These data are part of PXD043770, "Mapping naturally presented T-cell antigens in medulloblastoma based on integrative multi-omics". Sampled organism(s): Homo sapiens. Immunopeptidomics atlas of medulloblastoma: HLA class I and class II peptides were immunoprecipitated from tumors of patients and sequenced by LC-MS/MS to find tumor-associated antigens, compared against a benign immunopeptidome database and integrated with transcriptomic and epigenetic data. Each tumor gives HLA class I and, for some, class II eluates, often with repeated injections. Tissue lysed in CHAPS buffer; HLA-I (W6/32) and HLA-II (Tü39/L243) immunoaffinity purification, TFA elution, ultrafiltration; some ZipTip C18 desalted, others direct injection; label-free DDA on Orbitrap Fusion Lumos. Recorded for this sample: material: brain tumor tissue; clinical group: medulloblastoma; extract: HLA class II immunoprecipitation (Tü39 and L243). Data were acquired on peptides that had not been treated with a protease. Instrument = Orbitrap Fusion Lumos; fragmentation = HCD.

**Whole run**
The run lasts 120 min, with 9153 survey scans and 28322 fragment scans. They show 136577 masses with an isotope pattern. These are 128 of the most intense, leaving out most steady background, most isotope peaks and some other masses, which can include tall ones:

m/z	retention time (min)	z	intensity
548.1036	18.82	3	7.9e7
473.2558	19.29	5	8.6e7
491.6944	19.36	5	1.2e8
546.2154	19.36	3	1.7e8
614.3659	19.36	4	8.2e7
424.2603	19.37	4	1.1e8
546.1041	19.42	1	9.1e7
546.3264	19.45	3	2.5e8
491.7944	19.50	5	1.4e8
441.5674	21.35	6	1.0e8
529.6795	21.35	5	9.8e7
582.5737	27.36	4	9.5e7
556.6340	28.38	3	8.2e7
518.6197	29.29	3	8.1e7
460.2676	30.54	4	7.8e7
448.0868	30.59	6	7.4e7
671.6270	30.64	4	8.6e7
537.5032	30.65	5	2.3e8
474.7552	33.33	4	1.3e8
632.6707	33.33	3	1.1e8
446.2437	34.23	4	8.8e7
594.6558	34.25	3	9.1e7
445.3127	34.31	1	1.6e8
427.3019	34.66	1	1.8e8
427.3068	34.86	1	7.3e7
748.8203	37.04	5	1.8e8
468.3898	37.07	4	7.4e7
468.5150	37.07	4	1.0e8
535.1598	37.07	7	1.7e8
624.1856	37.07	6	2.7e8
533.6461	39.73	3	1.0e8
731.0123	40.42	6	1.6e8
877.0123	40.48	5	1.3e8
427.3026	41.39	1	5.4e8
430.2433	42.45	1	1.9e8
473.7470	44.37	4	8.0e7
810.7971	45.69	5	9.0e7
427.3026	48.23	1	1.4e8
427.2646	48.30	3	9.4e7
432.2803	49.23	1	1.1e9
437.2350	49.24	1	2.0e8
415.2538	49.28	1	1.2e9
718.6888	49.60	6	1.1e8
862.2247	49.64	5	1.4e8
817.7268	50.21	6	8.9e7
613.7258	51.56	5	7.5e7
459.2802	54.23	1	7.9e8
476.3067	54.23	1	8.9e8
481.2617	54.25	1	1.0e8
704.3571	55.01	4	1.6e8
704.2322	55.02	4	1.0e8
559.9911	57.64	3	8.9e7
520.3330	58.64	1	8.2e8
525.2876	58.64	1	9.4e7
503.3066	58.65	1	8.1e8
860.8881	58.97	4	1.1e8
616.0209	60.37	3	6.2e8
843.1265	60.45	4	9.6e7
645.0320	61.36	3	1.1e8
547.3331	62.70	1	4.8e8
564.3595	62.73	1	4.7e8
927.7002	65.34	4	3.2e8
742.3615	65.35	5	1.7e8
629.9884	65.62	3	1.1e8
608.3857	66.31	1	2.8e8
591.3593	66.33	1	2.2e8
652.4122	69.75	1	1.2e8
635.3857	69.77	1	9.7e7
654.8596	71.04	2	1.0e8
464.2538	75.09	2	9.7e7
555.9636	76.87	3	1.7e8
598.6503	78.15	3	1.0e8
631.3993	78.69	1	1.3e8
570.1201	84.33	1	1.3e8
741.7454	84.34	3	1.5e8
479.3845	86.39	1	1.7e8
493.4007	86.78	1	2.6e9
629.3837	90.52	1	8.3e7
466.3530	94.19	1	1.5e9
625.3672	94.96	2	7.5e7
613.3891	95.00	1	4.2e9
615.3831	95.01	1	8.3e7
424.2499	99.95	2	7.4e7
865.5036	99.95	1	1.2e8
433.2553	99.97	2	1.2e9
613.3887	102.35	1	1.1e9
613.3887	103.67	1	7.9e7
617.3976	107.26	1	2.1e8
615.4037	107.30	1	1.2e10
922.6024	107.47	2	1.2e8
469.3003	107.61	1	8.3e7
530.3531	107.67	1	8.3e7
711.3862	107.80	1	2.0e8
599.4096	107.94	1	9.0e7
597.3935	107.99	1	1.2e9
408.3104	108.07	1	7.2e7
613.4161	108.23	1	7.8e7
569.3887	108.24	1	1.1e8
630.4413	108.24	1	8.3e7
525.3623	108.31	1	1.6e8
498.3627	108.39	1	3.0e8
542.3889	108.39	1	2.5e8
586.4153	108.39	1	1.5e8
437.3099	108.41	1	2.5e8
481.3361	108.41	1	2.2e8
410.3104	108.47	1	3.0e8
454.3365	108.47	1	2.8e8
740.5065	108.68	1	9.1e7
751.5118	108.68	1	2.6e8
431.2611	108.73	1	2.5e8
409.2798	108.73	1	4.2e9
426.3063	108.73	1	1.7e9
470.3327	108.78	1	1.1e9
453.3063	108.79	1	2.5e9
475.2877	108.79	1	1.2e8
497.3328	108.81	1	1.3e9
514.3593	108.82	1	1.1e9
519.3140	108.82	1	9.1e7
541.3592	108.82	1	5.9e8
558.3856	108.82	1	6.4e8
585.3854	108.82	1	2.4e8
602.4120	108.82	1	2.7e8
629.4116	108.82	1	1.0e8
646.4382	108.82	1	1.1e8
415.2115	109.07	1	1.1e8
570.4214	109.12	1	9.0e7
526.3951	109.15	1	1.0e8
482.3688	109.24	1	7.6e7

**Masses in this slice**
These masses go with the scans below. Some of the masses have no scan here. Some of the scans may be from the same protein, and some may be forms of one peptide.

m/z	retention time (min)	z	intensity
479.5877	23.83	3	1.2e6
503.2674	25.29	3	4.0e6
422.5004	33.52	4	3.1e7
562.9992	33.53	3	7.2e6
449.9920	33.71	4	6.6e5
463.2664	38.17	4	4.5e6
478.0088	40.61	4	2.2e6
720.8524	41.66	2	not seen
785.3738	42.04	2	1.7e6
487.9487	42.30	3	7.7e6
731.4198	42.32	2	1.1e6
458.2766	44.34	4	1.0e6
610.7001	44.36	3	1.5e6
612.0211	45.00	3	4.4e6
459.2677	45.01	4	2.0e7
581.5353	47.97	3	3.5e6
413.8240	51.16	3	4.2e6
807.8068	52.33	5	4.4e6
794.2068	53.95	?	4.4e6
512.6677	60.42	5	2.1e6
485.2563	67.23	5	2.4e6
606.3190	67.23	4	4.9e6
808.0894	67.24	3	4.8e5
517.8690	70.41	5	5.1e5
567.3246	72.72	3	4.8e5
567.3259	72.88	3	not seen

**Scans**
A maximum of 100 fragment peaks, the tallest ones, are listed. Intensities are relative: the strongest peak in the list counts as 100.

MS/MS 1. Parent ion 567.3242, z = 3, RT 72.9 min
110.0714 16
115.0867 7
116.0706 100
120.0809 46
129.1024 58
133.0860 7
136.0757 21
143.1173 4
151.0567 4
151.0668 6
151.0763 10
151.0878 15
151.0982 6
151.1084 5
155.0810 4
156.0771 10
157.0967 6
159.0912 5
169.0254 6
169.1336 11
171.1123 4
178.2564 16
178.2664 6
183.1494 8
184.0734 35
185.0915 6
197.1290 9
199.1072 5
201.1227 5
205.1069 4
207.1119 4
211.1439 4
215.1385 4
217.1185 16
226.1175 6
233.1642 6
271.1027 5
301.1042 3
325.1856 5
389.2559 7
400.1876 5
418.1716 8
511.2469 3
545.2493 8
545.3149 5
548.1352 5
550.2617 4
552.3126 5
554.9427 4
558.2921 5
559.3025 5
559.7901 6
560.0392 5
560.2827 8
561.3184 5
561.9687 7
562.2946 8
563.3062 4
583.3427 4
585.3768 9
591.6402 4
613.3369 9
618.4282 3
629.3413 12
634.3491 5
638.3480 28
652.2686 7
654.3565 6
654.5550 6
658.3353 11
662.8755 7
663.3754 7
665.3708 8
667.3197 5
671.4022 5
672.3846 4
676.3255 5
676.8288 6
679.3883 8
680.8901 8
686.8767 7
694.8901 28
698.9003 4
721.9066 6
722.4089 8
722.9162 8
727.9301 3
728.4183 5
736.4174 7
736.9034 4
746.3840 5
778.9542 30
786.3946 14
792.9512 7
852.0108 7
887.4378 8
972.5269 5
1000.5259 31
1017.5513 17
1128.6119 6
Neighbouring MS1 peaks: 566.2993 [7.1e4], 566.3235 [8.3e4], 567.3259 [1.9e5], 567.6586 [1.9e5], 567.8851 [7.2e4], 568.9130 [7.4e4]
Assigned peaks:
116.0706,y1+
120.0809,F immonium
1000.5259,b8+
638.3480,b10++
694.8901,b11++
786.3946,b6+
629.3413,b10-H2O++
658.3353,b5+
197.1290,y2-H2O+
545.2493,b4+
887.4378,b7+
792.9512,b13++
389.2559,internal LKF
1128.6119,b9+
972.5269,a8+
561.3184,prec-H2O+++
215.1385,y2+
698.9003,y12-H2O++
Suggested sequence: ERQMLQTLKFLPVP
Confidence: 99%

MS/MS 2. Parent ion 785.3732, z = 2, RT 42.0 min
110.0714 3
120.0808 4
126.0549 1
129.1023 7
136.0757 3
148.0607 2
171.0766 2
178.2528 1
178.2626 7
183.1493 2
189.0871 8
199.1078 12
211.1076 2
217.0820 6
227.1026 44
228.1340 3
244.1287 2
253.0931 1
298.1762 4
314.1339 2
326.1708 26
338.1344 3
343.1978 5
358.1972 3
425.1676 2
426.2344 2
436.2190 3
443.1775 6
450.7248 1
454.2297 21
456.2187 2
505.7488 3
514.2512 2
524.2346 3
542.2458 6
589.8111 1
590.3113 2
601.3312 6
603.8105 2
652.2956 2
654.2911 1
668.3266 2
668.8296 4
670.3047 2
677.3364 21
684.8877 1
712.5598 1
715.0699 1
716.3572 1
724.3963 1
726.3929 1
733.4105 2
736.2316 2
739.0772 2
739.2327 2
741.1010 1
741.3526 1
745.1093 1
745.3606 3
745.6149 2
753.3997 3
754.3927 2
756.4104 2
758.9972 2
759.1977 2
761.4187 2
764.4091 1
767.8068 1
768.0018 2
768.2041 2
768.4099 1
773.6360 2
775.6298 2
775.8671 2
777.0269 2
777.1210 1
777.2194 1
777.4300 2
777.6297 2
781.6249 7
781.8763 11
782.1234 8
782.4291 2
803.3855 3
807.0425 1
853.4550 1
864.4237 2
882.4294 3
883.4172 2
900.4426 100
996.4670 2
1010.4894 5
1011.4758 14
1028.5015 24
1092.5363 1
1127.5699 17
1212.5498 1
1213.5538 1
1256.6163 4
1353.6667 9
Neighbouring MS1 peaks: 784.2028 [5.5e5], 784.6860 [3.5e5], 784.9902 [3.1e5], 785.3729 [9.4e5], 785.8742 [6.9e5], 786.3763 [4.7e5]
Assigned peaks:
900.4426,y8+
227.1026,internal EP
326.1708,internal PEV
1028.5015,y9+
677.3364,y12++
454.2297,internal PEVQ
1127.5699,y10+
1011.4758,y9-NH3+
199.1078,internal EP-CO
1353.6667,y12+
189.0871,a2+
601.3312,y5+
217.0820,b2+
542.2458,b5+
443.1775,b4+
1010.4894,y9-H2O+
668.8296,y12-NH3++
1256.6163,y11+
298.1762,internal SPL
803.3855,y7+
228.1340,internal VQ
882.4294,y8-H2O+
358.1972,y3+
524.2346,b5-H2O+
505.7488,y9-H2O++
425.1676,b4-H2O+
514.2512,a5+
883.4172,y8-NH3+
456.2187,internal PSDR
670.3047,b6+
652.2956,b6-H2O+
668.3266,y12-H2O++
314.1339,b3+
148.0607,y1+
450.7248,y8++
716.3572,y6+
1213.5538,b11+ isotope
1212.5498,b11+
Suggested sequence: SEPEVQPSDRSPLE
Confidence: 99%

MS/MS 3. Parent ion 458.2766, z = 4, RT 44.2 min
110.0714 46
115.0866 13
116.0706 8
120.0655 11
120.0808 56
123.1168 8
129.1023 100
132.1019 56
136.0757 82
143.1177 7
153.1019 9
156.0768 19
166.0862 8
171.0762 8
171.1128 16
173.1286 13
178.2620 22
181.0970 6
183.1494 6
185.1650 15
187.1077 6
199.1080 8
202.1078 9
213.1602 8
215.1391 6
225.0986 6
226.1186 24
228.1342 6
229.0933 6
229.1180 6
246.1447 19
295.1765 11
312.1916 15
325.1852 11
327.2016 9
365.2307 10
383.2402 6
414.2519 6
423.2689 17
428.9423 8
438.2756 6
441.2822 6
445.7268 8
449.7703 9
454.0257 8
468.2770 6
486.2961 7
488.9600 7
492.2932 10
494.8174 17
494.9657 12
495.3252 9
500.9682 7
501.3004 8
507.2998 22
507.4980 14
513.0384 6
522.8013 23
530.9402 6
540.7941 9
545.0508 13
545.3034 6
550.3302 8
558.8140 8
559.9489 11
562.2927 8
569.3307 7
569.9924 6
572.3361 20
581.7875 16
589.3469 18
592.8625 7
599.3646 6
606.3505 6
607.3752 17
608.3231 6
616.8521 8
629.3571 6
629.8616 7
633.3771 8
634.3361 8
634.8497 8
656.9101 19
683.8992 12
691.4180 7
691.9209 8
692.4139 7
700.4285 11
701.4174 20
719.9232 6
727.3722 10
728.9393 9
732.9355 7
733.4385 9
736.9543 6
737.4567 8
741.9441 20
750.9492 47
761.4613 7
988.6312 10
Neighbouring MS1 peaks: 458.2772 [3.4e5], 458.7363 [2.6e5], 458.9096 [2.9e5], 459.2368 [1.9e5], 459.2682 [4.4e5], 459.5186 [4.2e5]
Assigned peaks:
136.0757,Y immonium
132.1019,y1+
750.9492,b13++
741.9441,b13-H2O++
656.9101,b11++
494.8174,b8++
607.3752,b10++
185.1650,a2+
312.1916,y3-H2O+
325.1852,internal VPQ
700.4285,b12++
988.6312,b8+
633.3771,b5+
213.1602,b2+
454.0257,prec-NH3++++
691.9209,b12-H2O++ isotope
501.3004,b13+++ isotope
500.9682,b13+++
761.4613,b6+
691.4180,b12-H2O++
215.1391,y2-H2O+
438.2756,b11+++
599.3646,y11++
Suggested sequence: LVRYTKKVPQVSTPTL
Confidence: 99%

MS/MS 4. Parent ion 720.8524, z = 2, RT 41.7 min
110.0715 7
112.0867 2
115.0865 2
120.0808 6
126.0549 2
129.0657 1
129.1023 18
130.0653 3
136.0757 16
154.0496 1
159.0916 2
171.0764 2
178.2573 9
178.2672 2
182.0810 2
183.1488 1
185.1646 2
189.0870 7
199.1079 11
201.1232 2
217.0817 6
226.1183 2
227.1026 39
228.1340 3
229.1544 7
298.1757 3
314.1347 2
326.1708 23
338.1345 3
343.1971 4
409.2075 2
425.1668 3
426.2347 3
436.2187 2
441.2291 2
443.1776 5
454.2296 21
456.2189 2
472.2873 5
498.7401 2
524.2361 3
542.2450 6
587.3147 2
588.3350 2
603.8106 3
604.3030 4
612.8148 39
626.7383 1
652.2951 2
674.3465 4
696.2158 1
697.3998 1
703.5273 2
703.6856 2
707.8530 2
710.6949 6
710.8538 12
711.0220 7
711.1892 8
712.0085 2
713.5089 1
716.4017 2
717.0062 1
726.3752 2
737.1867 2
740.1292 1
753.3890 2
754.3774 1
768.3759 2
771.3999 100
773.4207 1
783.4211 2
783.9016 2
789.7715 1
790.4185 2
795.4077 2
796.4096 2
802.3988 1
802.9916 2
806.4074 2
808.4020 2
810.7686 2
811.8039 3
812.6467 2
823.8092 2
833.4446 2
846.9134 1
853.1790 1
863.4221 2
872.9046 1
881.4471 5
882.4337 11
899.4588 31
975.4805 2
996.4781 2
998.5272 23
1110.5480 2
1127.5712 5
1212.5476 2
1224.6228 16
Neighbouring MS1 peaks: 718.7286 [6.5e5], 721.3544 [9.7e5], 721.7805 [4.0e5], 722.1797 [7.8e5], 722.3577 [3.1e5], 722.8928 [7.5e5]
Against scan 2, the neutral mass is about 129.04 Da lighter. Shared peaks include scan 2's b2+, b3+, b4+, b5+ and b11+. Moved by the same mass: scan 2's y3+ to 229.1544 (y2+ here), y5+ to 472.2873 (y4+ here), y6+ to 587.3147 (y5+ here), y7+ to 674.3465 (y6+ here), y8+ to 771.3999 (y7+ here).
Assigned peaks:
771.3999,y7+
612.8148,y11++
227.1026,internal EP
899.4588,y8+
998.5272,y9+
326.1708,internal PEV
454.2296,internal PEVQ
1224.6228,y11+
882.4337,y8-NH3+
199.1079,internal EP-CO
229.1544,y2+
189.0870,a2+
542.2450,b5+
217.0817,b2+
881.4471,y8-H2O+
1127.5712,y10+
472.2873,y4+
443.1776,b4+
604.3030,y11-NH3++
674.3465,y6+
603.8106,y11-H2O++
425.1668,b4-H2O+
524.2361,b5-H2O+
298.1757,y3-H2O+
228.1340,internal VQ
441.2291,y8-H2O++
652.2951,b6-H2O+
753.3890,y7-H2O+
226.1183,internal QP
587.3147,y5+
112.0867,R-NH3 immonium
456.2189,internal PSDR
314.1347,b3+
1212.5476,b11+
1110.5480,y10-NH3+
754.3774,y7-NH3+
Suggested sequence: SEPEVQPSDRSPL
Confidence: 99%

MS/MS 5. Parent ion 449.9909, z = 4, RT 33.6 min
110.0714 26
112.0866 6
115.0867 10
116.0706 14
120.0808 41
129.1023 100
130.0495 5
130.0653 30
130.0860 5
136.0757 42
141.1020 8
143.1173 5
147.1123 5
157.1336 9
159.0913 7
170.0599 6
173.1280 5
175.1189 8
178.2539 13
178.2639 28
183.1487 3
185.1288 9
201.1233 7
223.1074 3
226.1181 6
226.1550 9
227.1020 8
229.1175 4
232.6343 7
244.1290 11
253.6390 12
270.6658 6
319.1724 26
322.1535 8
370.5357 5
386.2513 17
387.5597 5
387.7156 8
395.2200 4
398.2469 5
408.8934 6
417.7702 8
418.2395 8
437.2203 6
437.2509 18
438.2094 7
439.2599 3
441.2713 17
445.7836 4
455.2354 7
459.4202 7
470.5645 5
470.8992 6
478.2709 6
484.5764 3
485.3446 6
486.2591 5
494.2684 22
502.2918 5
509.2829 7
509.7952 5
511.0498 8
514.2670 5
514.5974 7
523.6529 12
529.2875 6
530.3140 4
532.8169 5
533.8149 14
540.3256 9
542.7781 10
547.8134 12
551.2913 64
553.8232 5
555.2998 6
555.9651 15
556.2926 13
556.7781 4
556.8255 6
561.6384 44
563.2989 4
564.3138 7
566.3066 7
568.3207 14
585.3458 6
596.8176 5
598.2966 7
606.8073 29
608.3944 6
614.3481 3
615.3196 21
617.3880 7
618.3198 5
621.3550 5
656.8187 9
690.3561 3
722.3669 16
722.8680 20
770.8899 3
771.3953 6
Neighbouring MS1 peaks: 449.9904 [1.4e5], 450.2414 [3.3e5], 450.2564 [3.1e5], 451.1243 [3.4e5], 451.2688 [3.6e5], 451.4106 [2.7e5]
Assigned peaks:
551.2913,y10++
561.6384,y15+++
606.8073,y11-NH3++
319.1724,y3+
494.2684,y9++
615.3196,y11++
437.2509,y8++
568.3207,b5+
244.1290,internal VSG
542.7781,y10-NH3++
540.3256,a5+
387.7156,y7++
418.2395,y4+
175.1189,y1+
455.2354,b4+
438.2094,b4-NH3+
529.2875,y14+++
226.1181,internal VSG-H2O
112.0866,R-NH3 immonium
437.2203,b4-H2O+
618.3198,y6+
690.3561,b12++
Suggested sequence: NPRSIQNNVREAVSGR
Confidence: 99%

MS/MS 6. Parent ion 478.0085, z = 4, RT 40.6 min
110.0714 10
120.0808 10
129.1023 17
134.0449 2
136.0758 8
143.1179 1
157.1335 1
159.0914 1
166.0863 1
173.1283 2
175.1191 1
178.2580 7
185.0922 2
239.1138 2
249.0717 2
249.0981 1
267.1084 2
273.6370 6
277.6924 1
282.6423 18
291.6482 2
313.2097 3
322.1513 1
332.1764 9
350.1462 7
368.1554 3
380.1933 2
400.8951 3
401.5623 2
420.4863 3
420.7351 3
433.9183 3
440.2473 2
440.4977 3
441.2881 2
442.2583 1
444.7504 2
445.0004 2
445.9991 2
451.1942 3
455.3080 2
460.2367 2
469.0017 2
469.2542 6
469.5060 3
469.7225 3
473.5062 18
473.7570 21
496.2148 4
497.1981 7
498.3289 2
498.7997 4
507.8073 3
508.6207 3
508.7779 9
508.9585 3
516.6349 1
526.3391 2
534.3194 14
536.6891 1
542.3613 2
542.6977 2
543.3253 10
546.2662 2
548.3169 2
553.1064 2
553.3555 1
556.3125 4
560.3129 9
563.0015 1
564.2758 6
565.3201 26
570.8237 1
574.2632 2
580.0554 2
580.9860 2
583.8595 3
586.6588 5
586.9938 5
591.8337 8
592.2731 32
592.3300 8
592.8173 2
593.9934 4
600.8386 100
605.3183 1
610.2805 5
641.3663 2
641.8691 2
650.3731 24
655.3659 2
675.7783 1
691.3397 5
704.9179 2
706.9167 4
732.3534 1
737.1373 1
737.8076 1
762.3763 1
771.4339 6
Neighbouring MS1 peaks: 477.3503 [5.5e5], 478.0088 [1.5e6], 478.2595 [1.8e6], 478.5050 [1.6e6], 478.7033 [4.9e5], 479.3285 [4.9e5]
Assigned peaks:
600.8386,y10++
592.2731,b5-H2O+
565.3201,y9++
650.3731,y11++
473.7570,prec-NH3++++
473.5062,prec-H2O++++
110.0714,H immonium
508.7779,y8++
560.3129,y14+++
592.3300,y10-NH3++
591.8337,y10-H2O++
350.1462,b3-H2O+
497.1981,b4+
771.4339,y13++
610.2805,b5+
691.3397,b6-H2O+
556.3125,y9-H2O++
593.9934,y15+++
706.9167,y12++
400.8951,y10+++
420.4863,y14++++
368.1554,b3+
420.7351,y14++++ isotope
433.9183,y11+++
641.8691,y11-H2O++ isotope
239.1138,internal TH
134.0449,y1+
380.1933,internal HEI
267.1084,internal HE
641.3663,y11-H2O++
249.0717,y2+
732.3534,y6+
762.3763,b7-H2O+
249.0981,internal HE-H2O
Suggested sequence: ETHEIVALKRVRLDDD
Confidence: 99%

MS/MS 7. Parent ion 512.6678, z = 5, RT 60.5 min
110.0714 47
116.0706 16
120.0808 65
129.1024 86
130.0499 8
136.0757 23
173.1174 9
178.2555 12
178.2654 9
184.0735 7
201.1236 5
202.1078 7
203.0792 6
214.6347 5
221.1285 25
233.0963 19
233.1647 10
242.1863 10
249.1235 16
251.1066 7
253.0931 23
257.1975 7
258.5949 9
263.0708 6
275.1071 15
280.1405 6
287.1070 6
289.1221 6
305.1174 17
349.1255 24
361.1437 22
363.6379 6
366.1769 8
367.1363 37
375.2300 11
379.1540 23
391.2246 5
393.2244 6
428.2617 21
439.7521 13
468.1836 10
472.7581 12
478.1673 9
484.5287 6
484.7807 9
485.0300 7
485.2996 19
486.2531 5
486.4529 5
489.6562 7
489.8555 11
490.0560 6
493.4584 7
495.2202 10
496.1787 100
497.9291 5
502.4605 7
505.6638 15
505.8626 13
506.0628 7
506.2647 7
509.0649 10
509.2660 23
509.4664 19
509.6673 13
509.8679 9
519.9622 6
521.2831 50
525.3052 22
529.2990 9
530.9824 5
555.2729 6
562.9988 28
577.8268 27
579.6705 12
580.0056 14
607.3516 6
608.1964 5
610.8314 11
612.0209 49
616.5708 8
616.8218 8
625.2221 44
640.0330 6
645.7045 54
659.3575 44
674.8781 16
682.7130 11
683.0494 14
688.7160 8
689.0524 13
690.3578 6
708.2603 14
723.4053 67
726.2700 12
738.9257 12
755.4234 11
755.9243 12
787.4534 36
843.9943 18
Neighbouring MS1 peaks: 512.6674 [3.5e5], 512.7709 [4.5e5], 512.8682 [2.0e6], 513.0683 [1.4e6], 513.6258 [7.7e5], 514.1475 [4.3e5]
Assigned peaks:
496.1787,b4+
723.4053,y11++
120.0808,F immonium
645.7045,y15+++
521.2831,y8++
612.0209,y14+++
110.0714,H immonium
659.3575,y10++
625.2221,b5+
367.1363,b3+
787.4534,y12++
562.9988,y13+++
577.8268,y9++
221.1285,internal TF-CO
349.1255,b3-H2O+
253.0931,b2+
136.0757,Y immonium
509.2660,prec-NH3^5
525.3052,y12+++
509.4664,prec-NH3^5 isotope
843.9943,y13++
116.0706,y1+
249.1235,internal TF
708.2603,b6-H2O+
439.7521,y7++
689.0524,y16+++ isotope
509.6673,prec-NH3^5 2nd isotope
726.2700,b6+
375.2300,y6++
509.0649,prec-H2O^5
468.1836,a4+
242.1863,internal LK
478.1673,b4-H2O+
509.8679,prec-NH3^5 3rd isotope
688.7160,y16+++
257.1975,internal KK
184.0735,b3++
363.6379,b6++
608.1964,b5-NH3+
Suggested sequence: HDNEETFLKKYLYEIARRHP
Confidence: 99%

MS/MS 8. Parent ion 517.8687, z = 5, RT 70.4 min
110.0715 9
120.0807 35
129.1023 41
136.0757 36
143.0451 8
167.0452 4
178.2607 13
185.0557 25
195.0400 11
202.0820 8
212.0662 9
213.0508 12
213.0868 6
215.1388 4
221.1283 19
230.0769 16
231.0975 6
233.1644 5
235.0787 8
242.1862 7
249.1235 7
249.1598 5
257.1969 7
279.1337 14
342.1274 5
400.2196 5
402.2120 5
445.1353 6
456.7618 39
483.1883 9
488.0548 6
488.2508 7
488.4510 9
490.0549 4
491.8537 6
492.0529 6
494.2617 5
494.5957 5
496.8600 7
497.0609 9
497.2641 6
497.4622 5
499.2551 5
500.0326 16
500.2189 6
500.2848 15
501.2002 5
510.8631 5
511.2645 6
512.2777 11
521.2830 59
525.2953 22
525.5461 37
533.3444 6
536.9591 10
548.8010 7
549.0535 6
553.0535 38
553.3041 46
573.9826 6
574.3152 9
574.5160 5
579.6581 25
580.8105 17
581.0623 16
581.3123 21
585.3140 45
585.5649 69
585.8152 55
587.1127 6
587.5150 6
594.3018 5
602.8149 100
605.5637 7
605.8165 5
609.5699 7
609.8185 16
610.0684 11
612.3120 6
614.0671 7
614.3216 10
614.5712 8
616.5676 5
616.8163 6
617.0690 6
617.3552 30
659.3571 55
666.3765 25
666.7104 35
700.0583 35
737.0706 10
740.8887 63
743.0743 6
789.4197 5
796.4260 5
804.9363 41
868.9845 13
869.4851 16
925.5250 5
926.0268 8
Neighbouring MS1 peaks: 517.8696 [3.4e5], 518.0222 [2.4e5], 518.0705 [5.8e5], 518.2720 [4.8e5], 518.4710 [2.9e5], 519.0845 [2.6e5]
Assigned peaks:
602.8149,y9++
740.8887,y11++
521.2830,y8++
659.3571,y10++
804.9363,y12++
456.7618,y7++
136.0757,Y immonium
700.0583,y16+++
666.7104,y15+++ isotope
120.0807,F immonium
617.3552,y14+++
666.3765,y15+++
579.6581,y13+++
221.1283,internal TF-CO
230.0769,b2+
869.4851,y13++ isotope
279.1337,y2+
868.9845,y13++
213.0508,b2-NH3+
512.2777,y8-H2O++
536.9591,y12+++
110.0715,H immonium
212.0662,b2-H2O+
202.0820,a2+
926.0268,y14++ isotope
249.1235,internal TF
242.1862,internal LK
257.1969,internal KK
743.0743,y17+++
213.0868,internal ET-H2O
533.3444,internal LKKY
231.0975,internal ET
494.5957,y11+++ isotope
925.5250,y14++
400.2196,y6++
494.2617,y11+++
796.4260,y12-NH3++
402.2120,y9+++
594.3018,y9-NH3++
Suggested sequence: DNEETFLKKYLYEIARRHPY
Confidence: 99%

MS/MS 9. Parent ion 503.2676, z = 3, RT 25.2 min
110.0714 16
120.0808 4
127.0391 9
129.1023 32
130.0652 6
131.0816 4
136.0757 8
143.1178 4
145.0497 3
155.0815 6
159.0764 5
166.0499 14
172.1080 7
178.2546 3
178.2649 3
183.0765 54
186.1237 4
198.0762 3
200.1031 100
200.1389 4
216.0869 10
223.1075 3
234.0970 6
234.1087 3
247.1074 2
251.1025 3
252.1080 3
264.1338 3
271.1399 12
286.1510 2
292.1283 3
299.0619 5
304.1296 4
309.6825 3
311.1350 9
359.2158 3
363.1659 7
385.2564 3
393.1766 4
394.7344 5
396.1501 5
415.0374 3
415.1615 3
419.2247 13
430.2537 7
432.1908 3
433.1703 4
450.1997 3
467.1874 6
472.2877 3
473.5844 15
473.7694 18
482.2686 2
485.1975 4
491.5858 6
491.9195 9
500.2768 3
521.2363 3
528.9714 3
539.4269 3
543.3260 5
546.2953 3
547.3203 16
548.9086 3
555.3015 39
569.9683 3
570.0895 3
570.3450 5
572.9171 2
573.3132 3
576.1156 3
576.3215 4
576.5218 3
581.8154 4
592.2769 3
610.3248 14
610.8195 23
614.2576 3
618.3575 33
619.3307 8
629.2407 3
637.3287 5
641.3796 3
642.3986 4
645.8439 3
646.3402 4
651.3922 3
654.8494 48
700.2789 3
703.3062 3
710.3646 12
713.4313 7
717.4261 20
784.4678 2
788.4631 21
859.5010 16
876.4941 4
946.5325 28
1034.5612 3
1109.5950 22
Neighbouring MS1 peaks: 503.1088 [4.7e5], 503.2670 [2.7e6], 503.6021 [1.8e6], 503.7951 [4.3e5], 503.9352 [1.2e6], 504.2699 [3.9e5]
Assigned peaks:
200.1031,b2+
183.0765,b2-NH3+
654.8494,y14++
555.3015,y12++
618.3575,y7+
946.5325,y11+
610.8195,y13-NH3++
1109.5950,y12+
788.4631,y9+
717.4261,y8+
473.7694,y11++
547.3203,y6+
859.5010,y10+
610.3248,y13-H2O++
419.2247,y5+
271.1399,b3+
710.3646,y15-NH3++
136.0757,Y immonium
619.3307,y13++
430.2537,y10++
172.1080,a2+
363.1659,internal AQY
394.7344,y9++
159.0764,internal SA
646.3402,y14-NH3++
393.1766,internal YSAA
131.0816,internal SA-CO
200.1389,internal AK
186.1237,internal KG
645.8439,y14-H2O++
234.1087,y3+
546.2953,y12-H2O++
359.2158,y8++
264.1338,internal QY-CO
309.6825,y7++
385.2564,internal AKGK
251.1025,internal YS
292.1283,internal QY
703.3062,b7-NH3+
450.1997,internal AQYS
223.1075,internal YS-CO
Suggested sequence: AQAQYSAAVAKGKSAG
Confidence: 99%

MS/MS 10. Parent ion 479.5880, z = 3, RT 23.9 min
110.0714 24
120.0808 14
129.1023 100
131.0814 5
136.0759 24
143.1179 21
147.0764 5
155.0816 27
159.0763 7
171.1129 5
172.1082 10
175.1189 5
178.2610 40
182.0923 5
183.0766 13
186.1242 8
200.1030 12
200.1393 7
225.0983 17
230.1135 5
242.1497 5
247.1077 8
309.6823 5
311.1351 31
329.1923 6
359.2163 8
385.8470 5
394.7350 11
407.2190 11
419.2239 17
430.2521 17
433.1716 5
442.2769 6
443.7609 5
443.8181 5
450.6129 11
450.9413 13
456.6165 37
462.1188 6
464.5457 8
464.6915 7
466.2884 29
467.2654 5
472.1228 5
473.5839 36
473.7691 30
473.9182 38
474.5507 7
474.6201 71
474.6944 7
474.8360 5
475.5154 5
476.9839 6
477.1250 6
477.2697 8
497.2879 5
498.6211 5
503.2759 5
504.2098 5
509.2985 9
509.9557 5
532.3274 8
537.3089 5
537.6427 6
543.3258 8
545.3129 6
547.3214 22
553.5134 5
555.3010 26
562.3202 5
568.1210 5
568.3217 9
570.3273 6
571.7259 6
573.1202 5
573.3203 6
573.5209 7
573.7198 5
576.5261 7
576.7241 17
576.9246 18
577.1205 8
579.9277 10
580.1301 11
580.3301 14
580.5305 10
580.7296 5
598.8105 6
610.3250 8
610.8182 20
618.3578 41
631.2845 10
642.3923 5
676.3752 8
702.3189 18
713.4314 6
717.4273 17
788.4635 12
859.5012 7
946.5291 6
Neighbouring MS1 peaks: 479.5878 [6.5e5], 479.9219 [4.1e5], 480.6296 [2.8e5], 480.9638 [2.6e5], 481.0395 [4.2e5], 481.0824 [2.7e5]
Compared with scan 9, the neutral mass is about 71.04 Da lighter. Shared peaks include scan 9's y8++, y9+, y9++, y10+, y10++, y11+, y11++ and y12++. Shifted by that mass: that scan's b3+ to 200.1030 (b2+ here).
Assigned peaks:
618.3578,y7+
473.9182,prec-H2O+++ isotope
473.5839,prec-H2O+++
311.1351,b3-NH3+
473.7691,y11++
555.3010,y12++
136.0759,Y immonium
547.3214,y6+
610.8182,y13-NH3++
702.3189,b7-H2O+
430.2521,y10++
717.4273,y8+
419.2239,y5+
183.0766,b2-NH3+
788.4635,y9+
200.1030,b2+
394.7350,y9++
631.2845,b6-H2O+
172.1082,a2+
359.2163,y8++
610.3250,y13-H2O++
859.5012,y10+
946.5291,y11+
309.6823,y7++
230.1135,internal SAA
242.1497,internal AAV
182.0923,b2-H2O+
147.0764,y2+
Suggested sequence: QAQYSAAVAKGKSAG
Confidence: 99%

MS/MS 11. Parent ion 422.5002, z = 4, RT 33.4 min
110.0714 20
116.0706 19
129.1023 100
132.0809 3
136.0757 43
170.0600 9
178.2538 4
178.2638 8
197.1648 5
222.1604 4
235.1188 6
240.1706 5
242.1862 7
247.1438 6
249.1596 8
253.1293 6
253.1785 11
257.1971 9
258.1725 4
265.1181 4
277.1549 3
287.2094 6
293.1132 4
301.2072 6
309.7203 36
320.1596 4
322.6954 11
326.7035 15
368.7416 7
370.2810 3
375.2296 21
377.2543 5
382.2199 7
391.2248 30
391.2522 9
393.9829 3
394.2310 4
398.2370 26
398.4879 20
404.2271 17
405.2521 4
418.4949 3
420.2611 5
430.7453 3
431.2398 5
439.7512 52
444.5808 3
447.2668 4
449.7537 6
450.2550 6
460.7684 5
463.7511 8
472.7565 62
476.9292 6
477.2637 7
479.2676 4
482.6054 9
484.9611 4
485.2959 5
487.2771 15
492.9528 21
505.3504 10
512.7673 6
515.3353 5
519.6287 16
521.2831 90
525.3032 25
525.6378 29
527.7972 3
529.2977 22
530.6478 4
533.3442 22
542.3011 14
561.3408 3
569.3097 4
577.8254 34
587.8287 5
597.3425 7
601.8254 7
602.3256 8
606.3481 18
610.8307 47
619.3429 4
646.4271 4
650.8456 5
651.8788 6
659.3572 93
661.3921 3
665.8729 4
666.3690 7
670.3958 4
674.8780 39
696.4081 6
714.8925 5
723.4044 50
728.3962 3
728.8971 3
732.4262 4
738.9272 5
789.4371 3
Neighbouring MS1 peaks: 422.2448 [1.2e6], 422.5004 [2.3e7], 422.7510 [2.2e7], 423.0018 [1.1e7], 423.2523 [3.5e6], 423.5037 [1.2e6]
Against scan 7, this peptide measures about 872.33 Da lighter. The peaks in common include scan 7's y1+, y6++, y7++, y8++, y9++, y10++, y11++ and y12+++.
Assigned peaks:
659.3572,y10++
521.2831,y8++
439.7512,y7++
723.4044,y11++
136.0757,Y immonium
577.8254,y9++
525.6378,y12+++ isotope
525.3032,y12+++
533.3442,b4+
375.2296,y6++
110.0714,H immonium
116.0706,y1+
505.3504,a4+
482.6054,y11+++
242.1862,b2+
235.1188,y2-H2O+
512.7673,y8-NH3++
253.1293,y2+
431.2398,y7-NH3++
650.8456,y10-NH3++
460.7684,b7-H2O++
714.8925,y11-NH3++
420.2611,internal KKY
515.3353,b4-H2O+
405.2521,b6++
394.2310,y12++++
732.4262,y6-NH3+
569.3097,y9-NH3++
258.1725,b4-H2O++
619.3429,y5-NH3+
646.4271,b5+
430.7453,y7-H2O++
370.2810,b3+
Suggested sequence: LKKYLYEIARRHP
Confidence: 99%

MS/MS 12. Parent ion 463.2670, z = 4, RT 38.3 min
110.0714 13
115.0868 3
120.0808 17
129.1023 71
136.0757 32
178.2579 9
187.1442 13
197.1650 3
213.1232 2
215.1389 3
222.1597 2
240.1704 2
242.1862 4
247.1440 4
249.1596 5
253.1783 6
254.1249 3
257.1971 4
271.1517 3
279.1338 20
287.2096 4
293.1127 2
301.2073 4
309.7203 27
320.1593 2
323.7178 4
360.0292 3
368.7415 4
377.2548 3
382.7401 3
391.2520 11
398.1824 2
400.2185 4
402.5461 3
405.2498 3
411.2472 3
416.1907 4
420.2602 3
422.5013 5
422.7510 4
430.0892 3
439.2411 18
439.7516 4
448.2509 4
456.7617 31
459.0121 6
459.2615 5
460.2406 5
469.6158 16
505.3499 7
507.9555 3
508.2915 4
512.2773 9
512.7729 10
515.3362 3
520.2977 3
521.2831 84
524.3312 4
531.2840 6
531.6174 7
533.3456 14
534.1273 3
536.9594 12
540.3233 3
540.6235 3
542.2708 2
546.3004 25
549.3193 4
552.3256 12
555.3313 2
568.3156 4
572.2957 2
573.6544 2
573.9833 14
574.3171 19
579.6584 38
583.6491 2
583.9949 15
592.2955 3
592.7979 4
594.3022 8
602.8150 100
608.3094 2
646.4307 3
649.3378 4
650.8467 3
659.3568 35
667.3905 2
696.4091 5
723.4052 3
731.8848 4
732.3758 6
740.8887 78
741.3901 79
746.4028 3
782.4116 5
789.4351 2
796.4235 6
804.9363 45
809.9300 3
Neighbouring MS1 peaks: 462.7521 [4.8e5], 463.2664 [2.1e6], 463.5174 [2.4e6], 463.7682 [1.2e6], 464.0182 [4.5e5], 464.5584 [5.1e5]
Relative to scan 11, this peptide measures about 163.07 Da heavier. Shared peaks include that scan's b2+, b4+, b5+ and b6++. Shifted by that mass, divided by the ion's charge: scan 11's y1+ to 279.1338 (y2+ here), y2+ to 416.1907 (y3+ here), y6++ to 456.7617 (y7++ here), y7++ to 521.2831 (y8++ here), y8++ to 602.8150 (y9++ here).
Assigned peaks:
602.8150,y9++
521.2831,y8++
741.3901,y11++ isotope
740.8887,y11++
804.9363,y12++
579.6584,y13+++
659.3568,y10++
136.0757,Y immonium
456.7617,y7++
279.1338,y2+
533.3456,b4+
110.0714,H immonium
536.9594,y12+++
512.7729,y8-NH3++
512.2773,y8-H2O++
594.3022,y9-NH3++
505.3499,a4+
459.0121,prec-NH3++++
732.3758,y11-NH3++
796.4235,y12-NH3++
459.2615,prec-NH3++++ isotope
782.4116,y6-NH3+
400.2185,y6++
242.1862,b2+
257.1971,internal KK
568.3156,internal KYLY
448.2509,y7-NH3++
731.8848,y11-H2O++
323.7178,b5++
416.1907,y3+
405.2498,b6++
650.8467,y10-NH3++
515.3362,b4-H2O+
646.4307,b5+
420.2602,internal KKY
398.1824,y3-H2O+
293.1127,internal YE
572.2957,y4+
Suggested sequence: LKKYLYEIARRHPY
Confidence: 99%

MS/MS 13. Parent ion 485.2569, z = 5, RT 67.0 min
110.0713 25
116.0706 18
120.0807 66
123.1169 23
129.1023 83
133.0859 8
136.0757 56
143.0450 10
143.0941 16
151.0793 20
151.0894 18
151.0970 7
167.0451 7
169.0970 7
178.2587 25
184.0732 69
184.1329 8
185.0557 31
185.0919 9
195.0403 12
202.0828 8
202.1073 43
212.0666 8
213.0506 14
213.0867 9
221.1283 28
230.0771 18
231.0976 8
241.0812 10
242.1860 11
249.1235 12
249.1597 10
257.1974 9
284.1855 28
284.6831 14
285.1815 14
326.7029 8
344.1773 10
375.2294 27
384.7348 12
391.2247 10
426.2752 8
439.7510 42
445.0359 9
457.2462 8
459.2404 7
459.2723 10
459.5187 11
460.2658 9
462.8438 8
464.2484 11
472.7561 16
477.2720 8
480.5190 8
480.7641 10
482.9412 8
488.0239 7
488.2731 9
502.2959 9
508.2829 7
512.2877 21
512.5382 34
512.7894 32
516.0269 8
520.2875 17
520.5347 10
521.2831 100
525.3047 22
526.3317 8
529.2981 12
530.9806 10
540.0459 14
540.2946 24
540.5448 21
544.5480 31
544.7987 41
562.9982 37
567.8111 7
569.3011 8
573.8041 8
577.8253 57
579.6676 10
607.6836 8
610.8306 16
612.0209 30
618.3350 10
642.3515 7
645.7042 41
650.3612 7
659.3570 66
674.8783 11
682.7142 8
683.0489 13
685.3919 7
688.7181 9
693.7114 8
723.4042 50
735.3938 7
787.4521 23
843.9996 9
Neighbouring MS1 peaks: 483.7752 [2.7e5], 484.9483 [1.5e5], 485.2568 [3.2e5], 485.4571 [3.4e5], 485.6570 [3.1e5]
Relative to scan 7, this peptide measures about 137.05 Da lighter. The peaks in common include that scan's y11++, y12++, y12+++, y13++, y13+++, y14+++, y15+++ and y16+++. Moved by the same mass: that scan's b3+ to 230.0771 (b2+ here).
Assigned peaks:
521.2831,y8++
659.3570,y10++
120.0807,F immonium
577.8253,y9++
136.0757,Y immonium
723.4042,y11++
439.7510,y7++
645.7042,y15+++
562.9982,y13+++
612.0209,y14+++
221.1283,internal TF-CO
375.2294,y6++
110.0713,H immonium
787.4521,y12++
525.3047,y12+++
116.0706,y1+
230.0771,b2+
213.0506,b2-NH3+
249.1235,internal TF
242.1860,internal LK
257.1974,internal KK
843.9996,y13++
213.0867,internal ET-H2O
688.7181,y16+++
231.0976,internal ET
212.0666,b2-H2O+
202.0828,a2+
Suggested sequence: DNEETFLKKYLYEIARRHP
Confidence: 99%

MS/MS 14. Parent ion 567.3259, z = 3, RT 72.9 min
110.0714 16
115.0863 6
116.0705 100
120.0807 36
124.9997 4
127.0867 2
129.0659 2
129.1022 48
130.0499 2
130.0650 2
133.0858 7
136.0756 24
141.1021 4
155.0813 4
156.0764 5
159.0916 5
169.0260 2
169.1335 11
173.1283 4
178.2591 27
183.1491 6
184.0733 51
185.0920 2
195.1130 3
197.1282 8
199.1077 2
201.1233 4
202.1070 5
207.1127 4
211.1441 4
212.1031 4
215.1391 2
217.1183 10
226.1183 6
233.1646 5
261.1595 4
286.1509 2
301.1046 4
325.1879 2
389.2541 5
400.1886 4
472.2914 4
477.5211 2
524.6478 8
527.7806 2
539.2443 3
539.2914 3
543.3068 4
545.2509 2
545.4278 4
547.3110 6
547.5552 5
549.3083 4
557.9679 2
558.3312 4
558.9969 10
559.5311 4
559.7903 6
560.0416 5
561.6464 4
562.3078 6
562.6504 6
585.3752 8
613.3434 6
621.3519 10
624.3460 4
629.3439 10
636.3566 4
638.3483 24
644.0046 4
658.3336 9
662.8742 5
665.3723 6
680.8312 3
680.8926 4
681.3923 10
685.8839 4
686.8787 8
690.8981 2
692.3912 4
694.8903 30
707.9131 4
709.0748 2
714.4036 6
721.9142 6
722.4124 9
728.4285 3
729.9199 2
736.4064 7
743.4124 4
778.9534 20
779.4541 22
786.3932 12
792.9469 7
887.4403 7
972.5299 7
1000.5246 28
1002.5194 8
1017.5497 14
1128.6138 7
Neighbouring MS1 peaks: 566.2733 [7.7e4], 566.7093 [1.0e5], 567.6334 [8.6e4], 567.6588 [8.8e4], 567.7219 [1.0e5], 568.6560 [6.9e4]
Same precursor as scan 1 and at about the same time. Recurring here: scan 1's b7+, b8+, b9+, b10++, b11++, b13++, y1+ and y2+.
Assigned peaks:
116.0705,y1+
120.0807,F immonium
694.8903,b11++
1000.5246,b8+
638.3483,b10++
786.3932,b6+
629.3439,b10-H2O++
658.3336,b5+
197.1282,y2-H2O+
887.4403,b7+
1128.6138,b9+
972.5299,a8+
792.9469,b13++
389.2541,internal LKF
743.4124,b12++
707.9131,y12++
685.8839,b11-H2O++
561.6464,prec-NH3+++
545.2509,b4+
286.1509,b2+
215.1391,y2+
Suggested sequence: ERQMLQTLKFLPVP
Confidence: 99%

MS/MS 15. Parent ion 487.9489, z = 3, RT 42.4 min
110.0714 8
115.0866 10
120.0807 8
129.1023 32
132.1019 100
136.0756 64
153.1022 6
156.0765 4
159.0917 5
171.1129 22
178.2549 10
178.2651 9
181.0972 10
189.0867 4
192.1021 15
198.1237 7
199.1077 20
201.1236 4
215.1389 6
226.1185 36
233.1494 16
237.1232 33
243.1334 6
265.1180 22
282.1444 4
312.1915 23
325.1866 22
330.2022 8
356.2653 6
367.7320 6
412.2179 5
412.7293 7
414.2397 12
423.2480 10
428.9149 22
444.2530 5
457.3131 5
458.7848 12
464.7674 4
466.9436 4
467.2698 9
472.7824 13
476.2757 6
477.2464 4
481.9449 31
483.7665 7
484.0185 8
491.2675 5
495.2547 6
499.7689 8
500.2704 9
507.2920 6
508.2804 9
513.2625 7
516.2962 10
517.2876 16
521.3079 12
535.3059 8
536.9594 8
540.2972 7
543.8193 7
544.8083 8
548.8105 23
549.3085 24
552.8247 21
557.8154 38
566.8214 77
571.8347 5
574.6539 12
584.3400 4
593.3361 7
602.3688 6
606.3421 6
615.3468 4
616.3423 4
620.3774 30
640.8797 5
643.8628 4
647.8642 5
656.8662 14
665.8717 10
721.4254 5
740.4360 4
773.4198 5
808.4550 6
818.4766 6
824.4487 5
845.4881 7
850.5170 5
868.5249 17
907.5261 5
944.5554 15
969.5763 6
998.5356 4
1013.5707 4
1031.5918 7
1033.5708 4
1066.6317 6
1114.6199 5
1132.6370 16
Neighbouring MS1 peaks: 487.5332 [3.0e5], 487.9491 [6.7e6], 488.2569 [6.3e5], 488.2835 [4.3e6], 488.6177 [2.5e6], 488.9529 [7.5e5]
Against scan 3, the neutral mass is about 368.25 Da lighter. Shared peaks include scan 3's y1+. Shifted by that mass, divided by the ion's charge: that scan's b5+ to 265.1180 (b2+ here), b8+ to 620.3774 (b5+ here), b10++ to 423.2480 (b7++ here), b11++ to 472.7824 (b8++ here), b12++ to 516.2962 (b9++ here).
Assigned peaks:
132.1019,y1+
566.8214,b10++
136.0756,Y immonium
557.8154,b10-H2O++
226.1185,internal PQ
237.1232,a2+
481.9449,prec-H2O+++
620.3774,b5+
312.1915,y3-H2O+
325.1866,internal VPQ
171.1129,internal TP-CO
265.1180,b2+
199.1077,internal TP
233.1494,y2+
1132.6370,b10+
944.5554,b8+
656.8662,b12-H2O++
472.7824,b8++
414.2397,b7-H2O++
521.3079,b4+
181.0972,internal TP-H2O
665.8717,b12++
516.2962,b9++
423.2480,b7++
500.2704,y5-H2O+
330.2022,y3+
1031.5918,b9+
513.2625,internal PQVST
845.4881,b7+
198.1237,internal PQ-CO
215.1389,y2-H2O+
507.2920,b9-H2O++
602.3688,b5-H2O+
356.2653,internal KKV
606.3421,b11-H2O++
1114.6199,b10-H2O+
457.3131,internal TKKV
412.2179,internal PQVS
640.8797,y12-H2O++
824.4487,y8-H2O+
1013.5707,b9-H2O+
189.0867,internal ST
615.3468,b11++
Suggested sequence: YTKKVPQVSTPTL
Confidence: 99%

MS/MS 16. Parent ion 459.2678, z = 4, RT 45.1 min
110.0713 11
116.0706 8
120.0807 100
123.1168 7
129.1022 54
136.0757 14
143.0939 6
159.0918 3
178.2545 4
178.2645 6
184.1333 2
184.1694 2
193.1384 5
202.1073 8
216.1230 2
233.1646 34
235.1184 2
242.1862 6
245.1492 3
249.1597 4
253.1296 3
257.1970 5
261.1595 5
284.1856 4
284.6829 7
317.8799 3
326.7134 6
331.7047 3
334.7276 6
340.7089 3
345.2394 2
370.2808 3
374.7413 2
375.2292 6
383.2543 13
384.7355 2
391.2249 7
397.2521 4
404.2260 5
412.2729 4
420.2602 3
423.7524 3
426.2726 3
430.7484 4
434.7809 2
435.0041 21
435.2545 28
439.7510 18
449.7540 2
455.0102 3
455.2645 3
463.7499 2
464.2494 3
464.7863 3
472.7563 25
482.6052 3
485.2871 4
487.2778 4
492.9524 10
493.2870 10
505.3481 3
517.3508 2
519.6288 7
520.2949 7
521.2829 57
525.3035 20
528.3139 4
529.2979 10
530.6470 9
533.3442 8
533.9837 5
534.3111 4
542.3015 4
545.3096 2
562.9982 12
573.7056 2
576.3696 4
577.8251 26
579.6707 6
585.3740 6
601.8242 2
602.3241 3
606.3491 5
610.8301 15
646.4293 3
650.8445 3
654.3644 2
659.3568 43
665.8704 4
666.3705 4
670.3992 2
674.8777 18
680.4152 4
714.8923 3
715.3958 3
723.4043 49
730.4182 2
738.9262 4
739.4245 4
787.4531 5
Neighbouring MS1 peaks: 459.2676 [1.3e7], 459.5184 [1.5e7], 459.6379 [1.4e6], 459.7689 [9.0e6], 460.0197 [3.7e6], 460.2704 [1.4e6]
Against scan 11, the neutral mass is about 147.07 Da heavier. Recurring here: scan 11's y6++, y7++, y8++, y9++, y10++, y11++, y11+++ and y12+++. Shifted by that mass: that scan's b3+ to 517.3508 (b4+ here), b4+ to 680.4152 (b5+ here).
Assigned peaks:
120.0807,F immonium
521.2829,y8++
723.4043,y11++
659.3568,y10++
233.1646,a2+
577.8251,y9++
525.3035,y12+++
439.7510,y7++
136.0757,Y immonium
562.9982,y13+++
110.0713,H immonium
116.0706,y1+
533.3442,internal LKKY
375.2292,y6++
242.1862,internal LK
261.1595,b2+
257.1970,internal KK
787.4531,y12++
430.7484,y7-H2O++
680.4152,b5+
397.2521,b6++
455.2645,prec-NH3++++ isotope
650.8445,y10-NH3++
331.7047,b5-H2O++
715.3958,y11-NH3++ isotope
253.1296,y2+
714.8923,y11-NH3++
455.0102,prec-NH3++++
482.6052,y11+++
340.7089,b5++
370.2808,internal LKK
420.2602,internal KKY
517.3508,b4+
235.1184,y2-H2O+
Suggested sequence: FLKKYLYEIARRHP
Confidence: 99%

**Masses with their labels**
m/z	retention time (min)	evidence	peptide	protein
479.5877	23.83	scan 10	QAQYSAAVAKGKSAG	ITIH4
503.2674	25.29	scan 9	AQAQYSAAVAKGKSAG	ITIH4
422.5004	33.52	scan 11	LKKYLYEIARRHP	ALB
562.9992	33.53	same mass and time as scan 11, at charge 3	LKKYLYEIARRHP	ALB
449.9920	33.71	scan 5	NPRSIQNNVREAVSGR	ITIH4
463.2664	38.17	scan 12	LKKYLYEIARRHPY	ALB
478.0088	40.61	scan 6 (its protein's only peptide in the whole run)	ETHEIVALKRVRLDDD	CDK5 (rests on one peptide)
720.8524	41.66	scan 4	SEPEVQPSDRSPL	MYO9B
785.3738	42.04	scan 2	SEPEVQPSDRSPLE	MYO9B
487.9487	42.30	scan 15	YTKKVPQVSTPTL	ALB
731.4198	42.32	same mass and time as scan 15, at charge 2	YTKKVPQVSTPTL	ALB
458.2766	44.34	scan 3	LVRYTKKVPQVSTPTL	ALB
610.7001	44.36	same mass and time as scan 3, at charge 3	LVRYTKKVPQVSTPTL	ALB
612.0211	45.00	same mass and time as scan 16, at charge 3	FLKKYLYEIARRHP	ALB
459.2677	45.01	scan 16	FLKKYLYEIARRHP	ALB
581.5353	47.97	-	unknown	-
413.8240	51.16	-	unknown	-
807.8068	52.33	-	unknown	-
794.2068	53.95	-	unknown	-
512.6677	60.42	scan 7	HDNEETFLKKYLYEIARRHP	ALB
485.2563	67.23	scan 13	DNEETFLKKYLYEIARRHP	ALB
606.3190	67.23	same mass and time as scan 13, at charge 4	DNEETFLKKYLYEIARRHP	ALB
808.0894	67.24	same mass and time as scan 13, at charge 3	DNEETFLKKYLYEIARRHP	ALB
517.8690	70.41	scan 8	DNEETFLKKYLYEIARRHPY	ALB
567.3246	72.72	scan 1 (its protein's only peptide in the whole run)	ERQMLQTLKFLPVP	FSD1L (rests on one peptide)
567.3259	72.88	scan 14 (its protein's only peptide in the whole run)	ERQMLQTLKFLPVP	FSD1L (rests on one peptide)

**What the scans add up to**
- Scans 2 and 4: 2 peptides of Unconventional myosin-IXb (MYO9B, Q13459). These scans cover residues 1099-1112 of its 2157 residues.
- Scans 3, 7, 8, 11, 12, 13, 15 and 16: 8 peptides of Albumin (ALB, P02768). These scans cover residues 152-172 and 432-447 of its 609 residues.
- Scans 5, 9 and 10: 3 peptides of Inter-alpha-trypsin inhibitor heavy chain H4 (ITIH4, Q14624). These scans cover residues 101-116 and 394-409 of its 930 residues.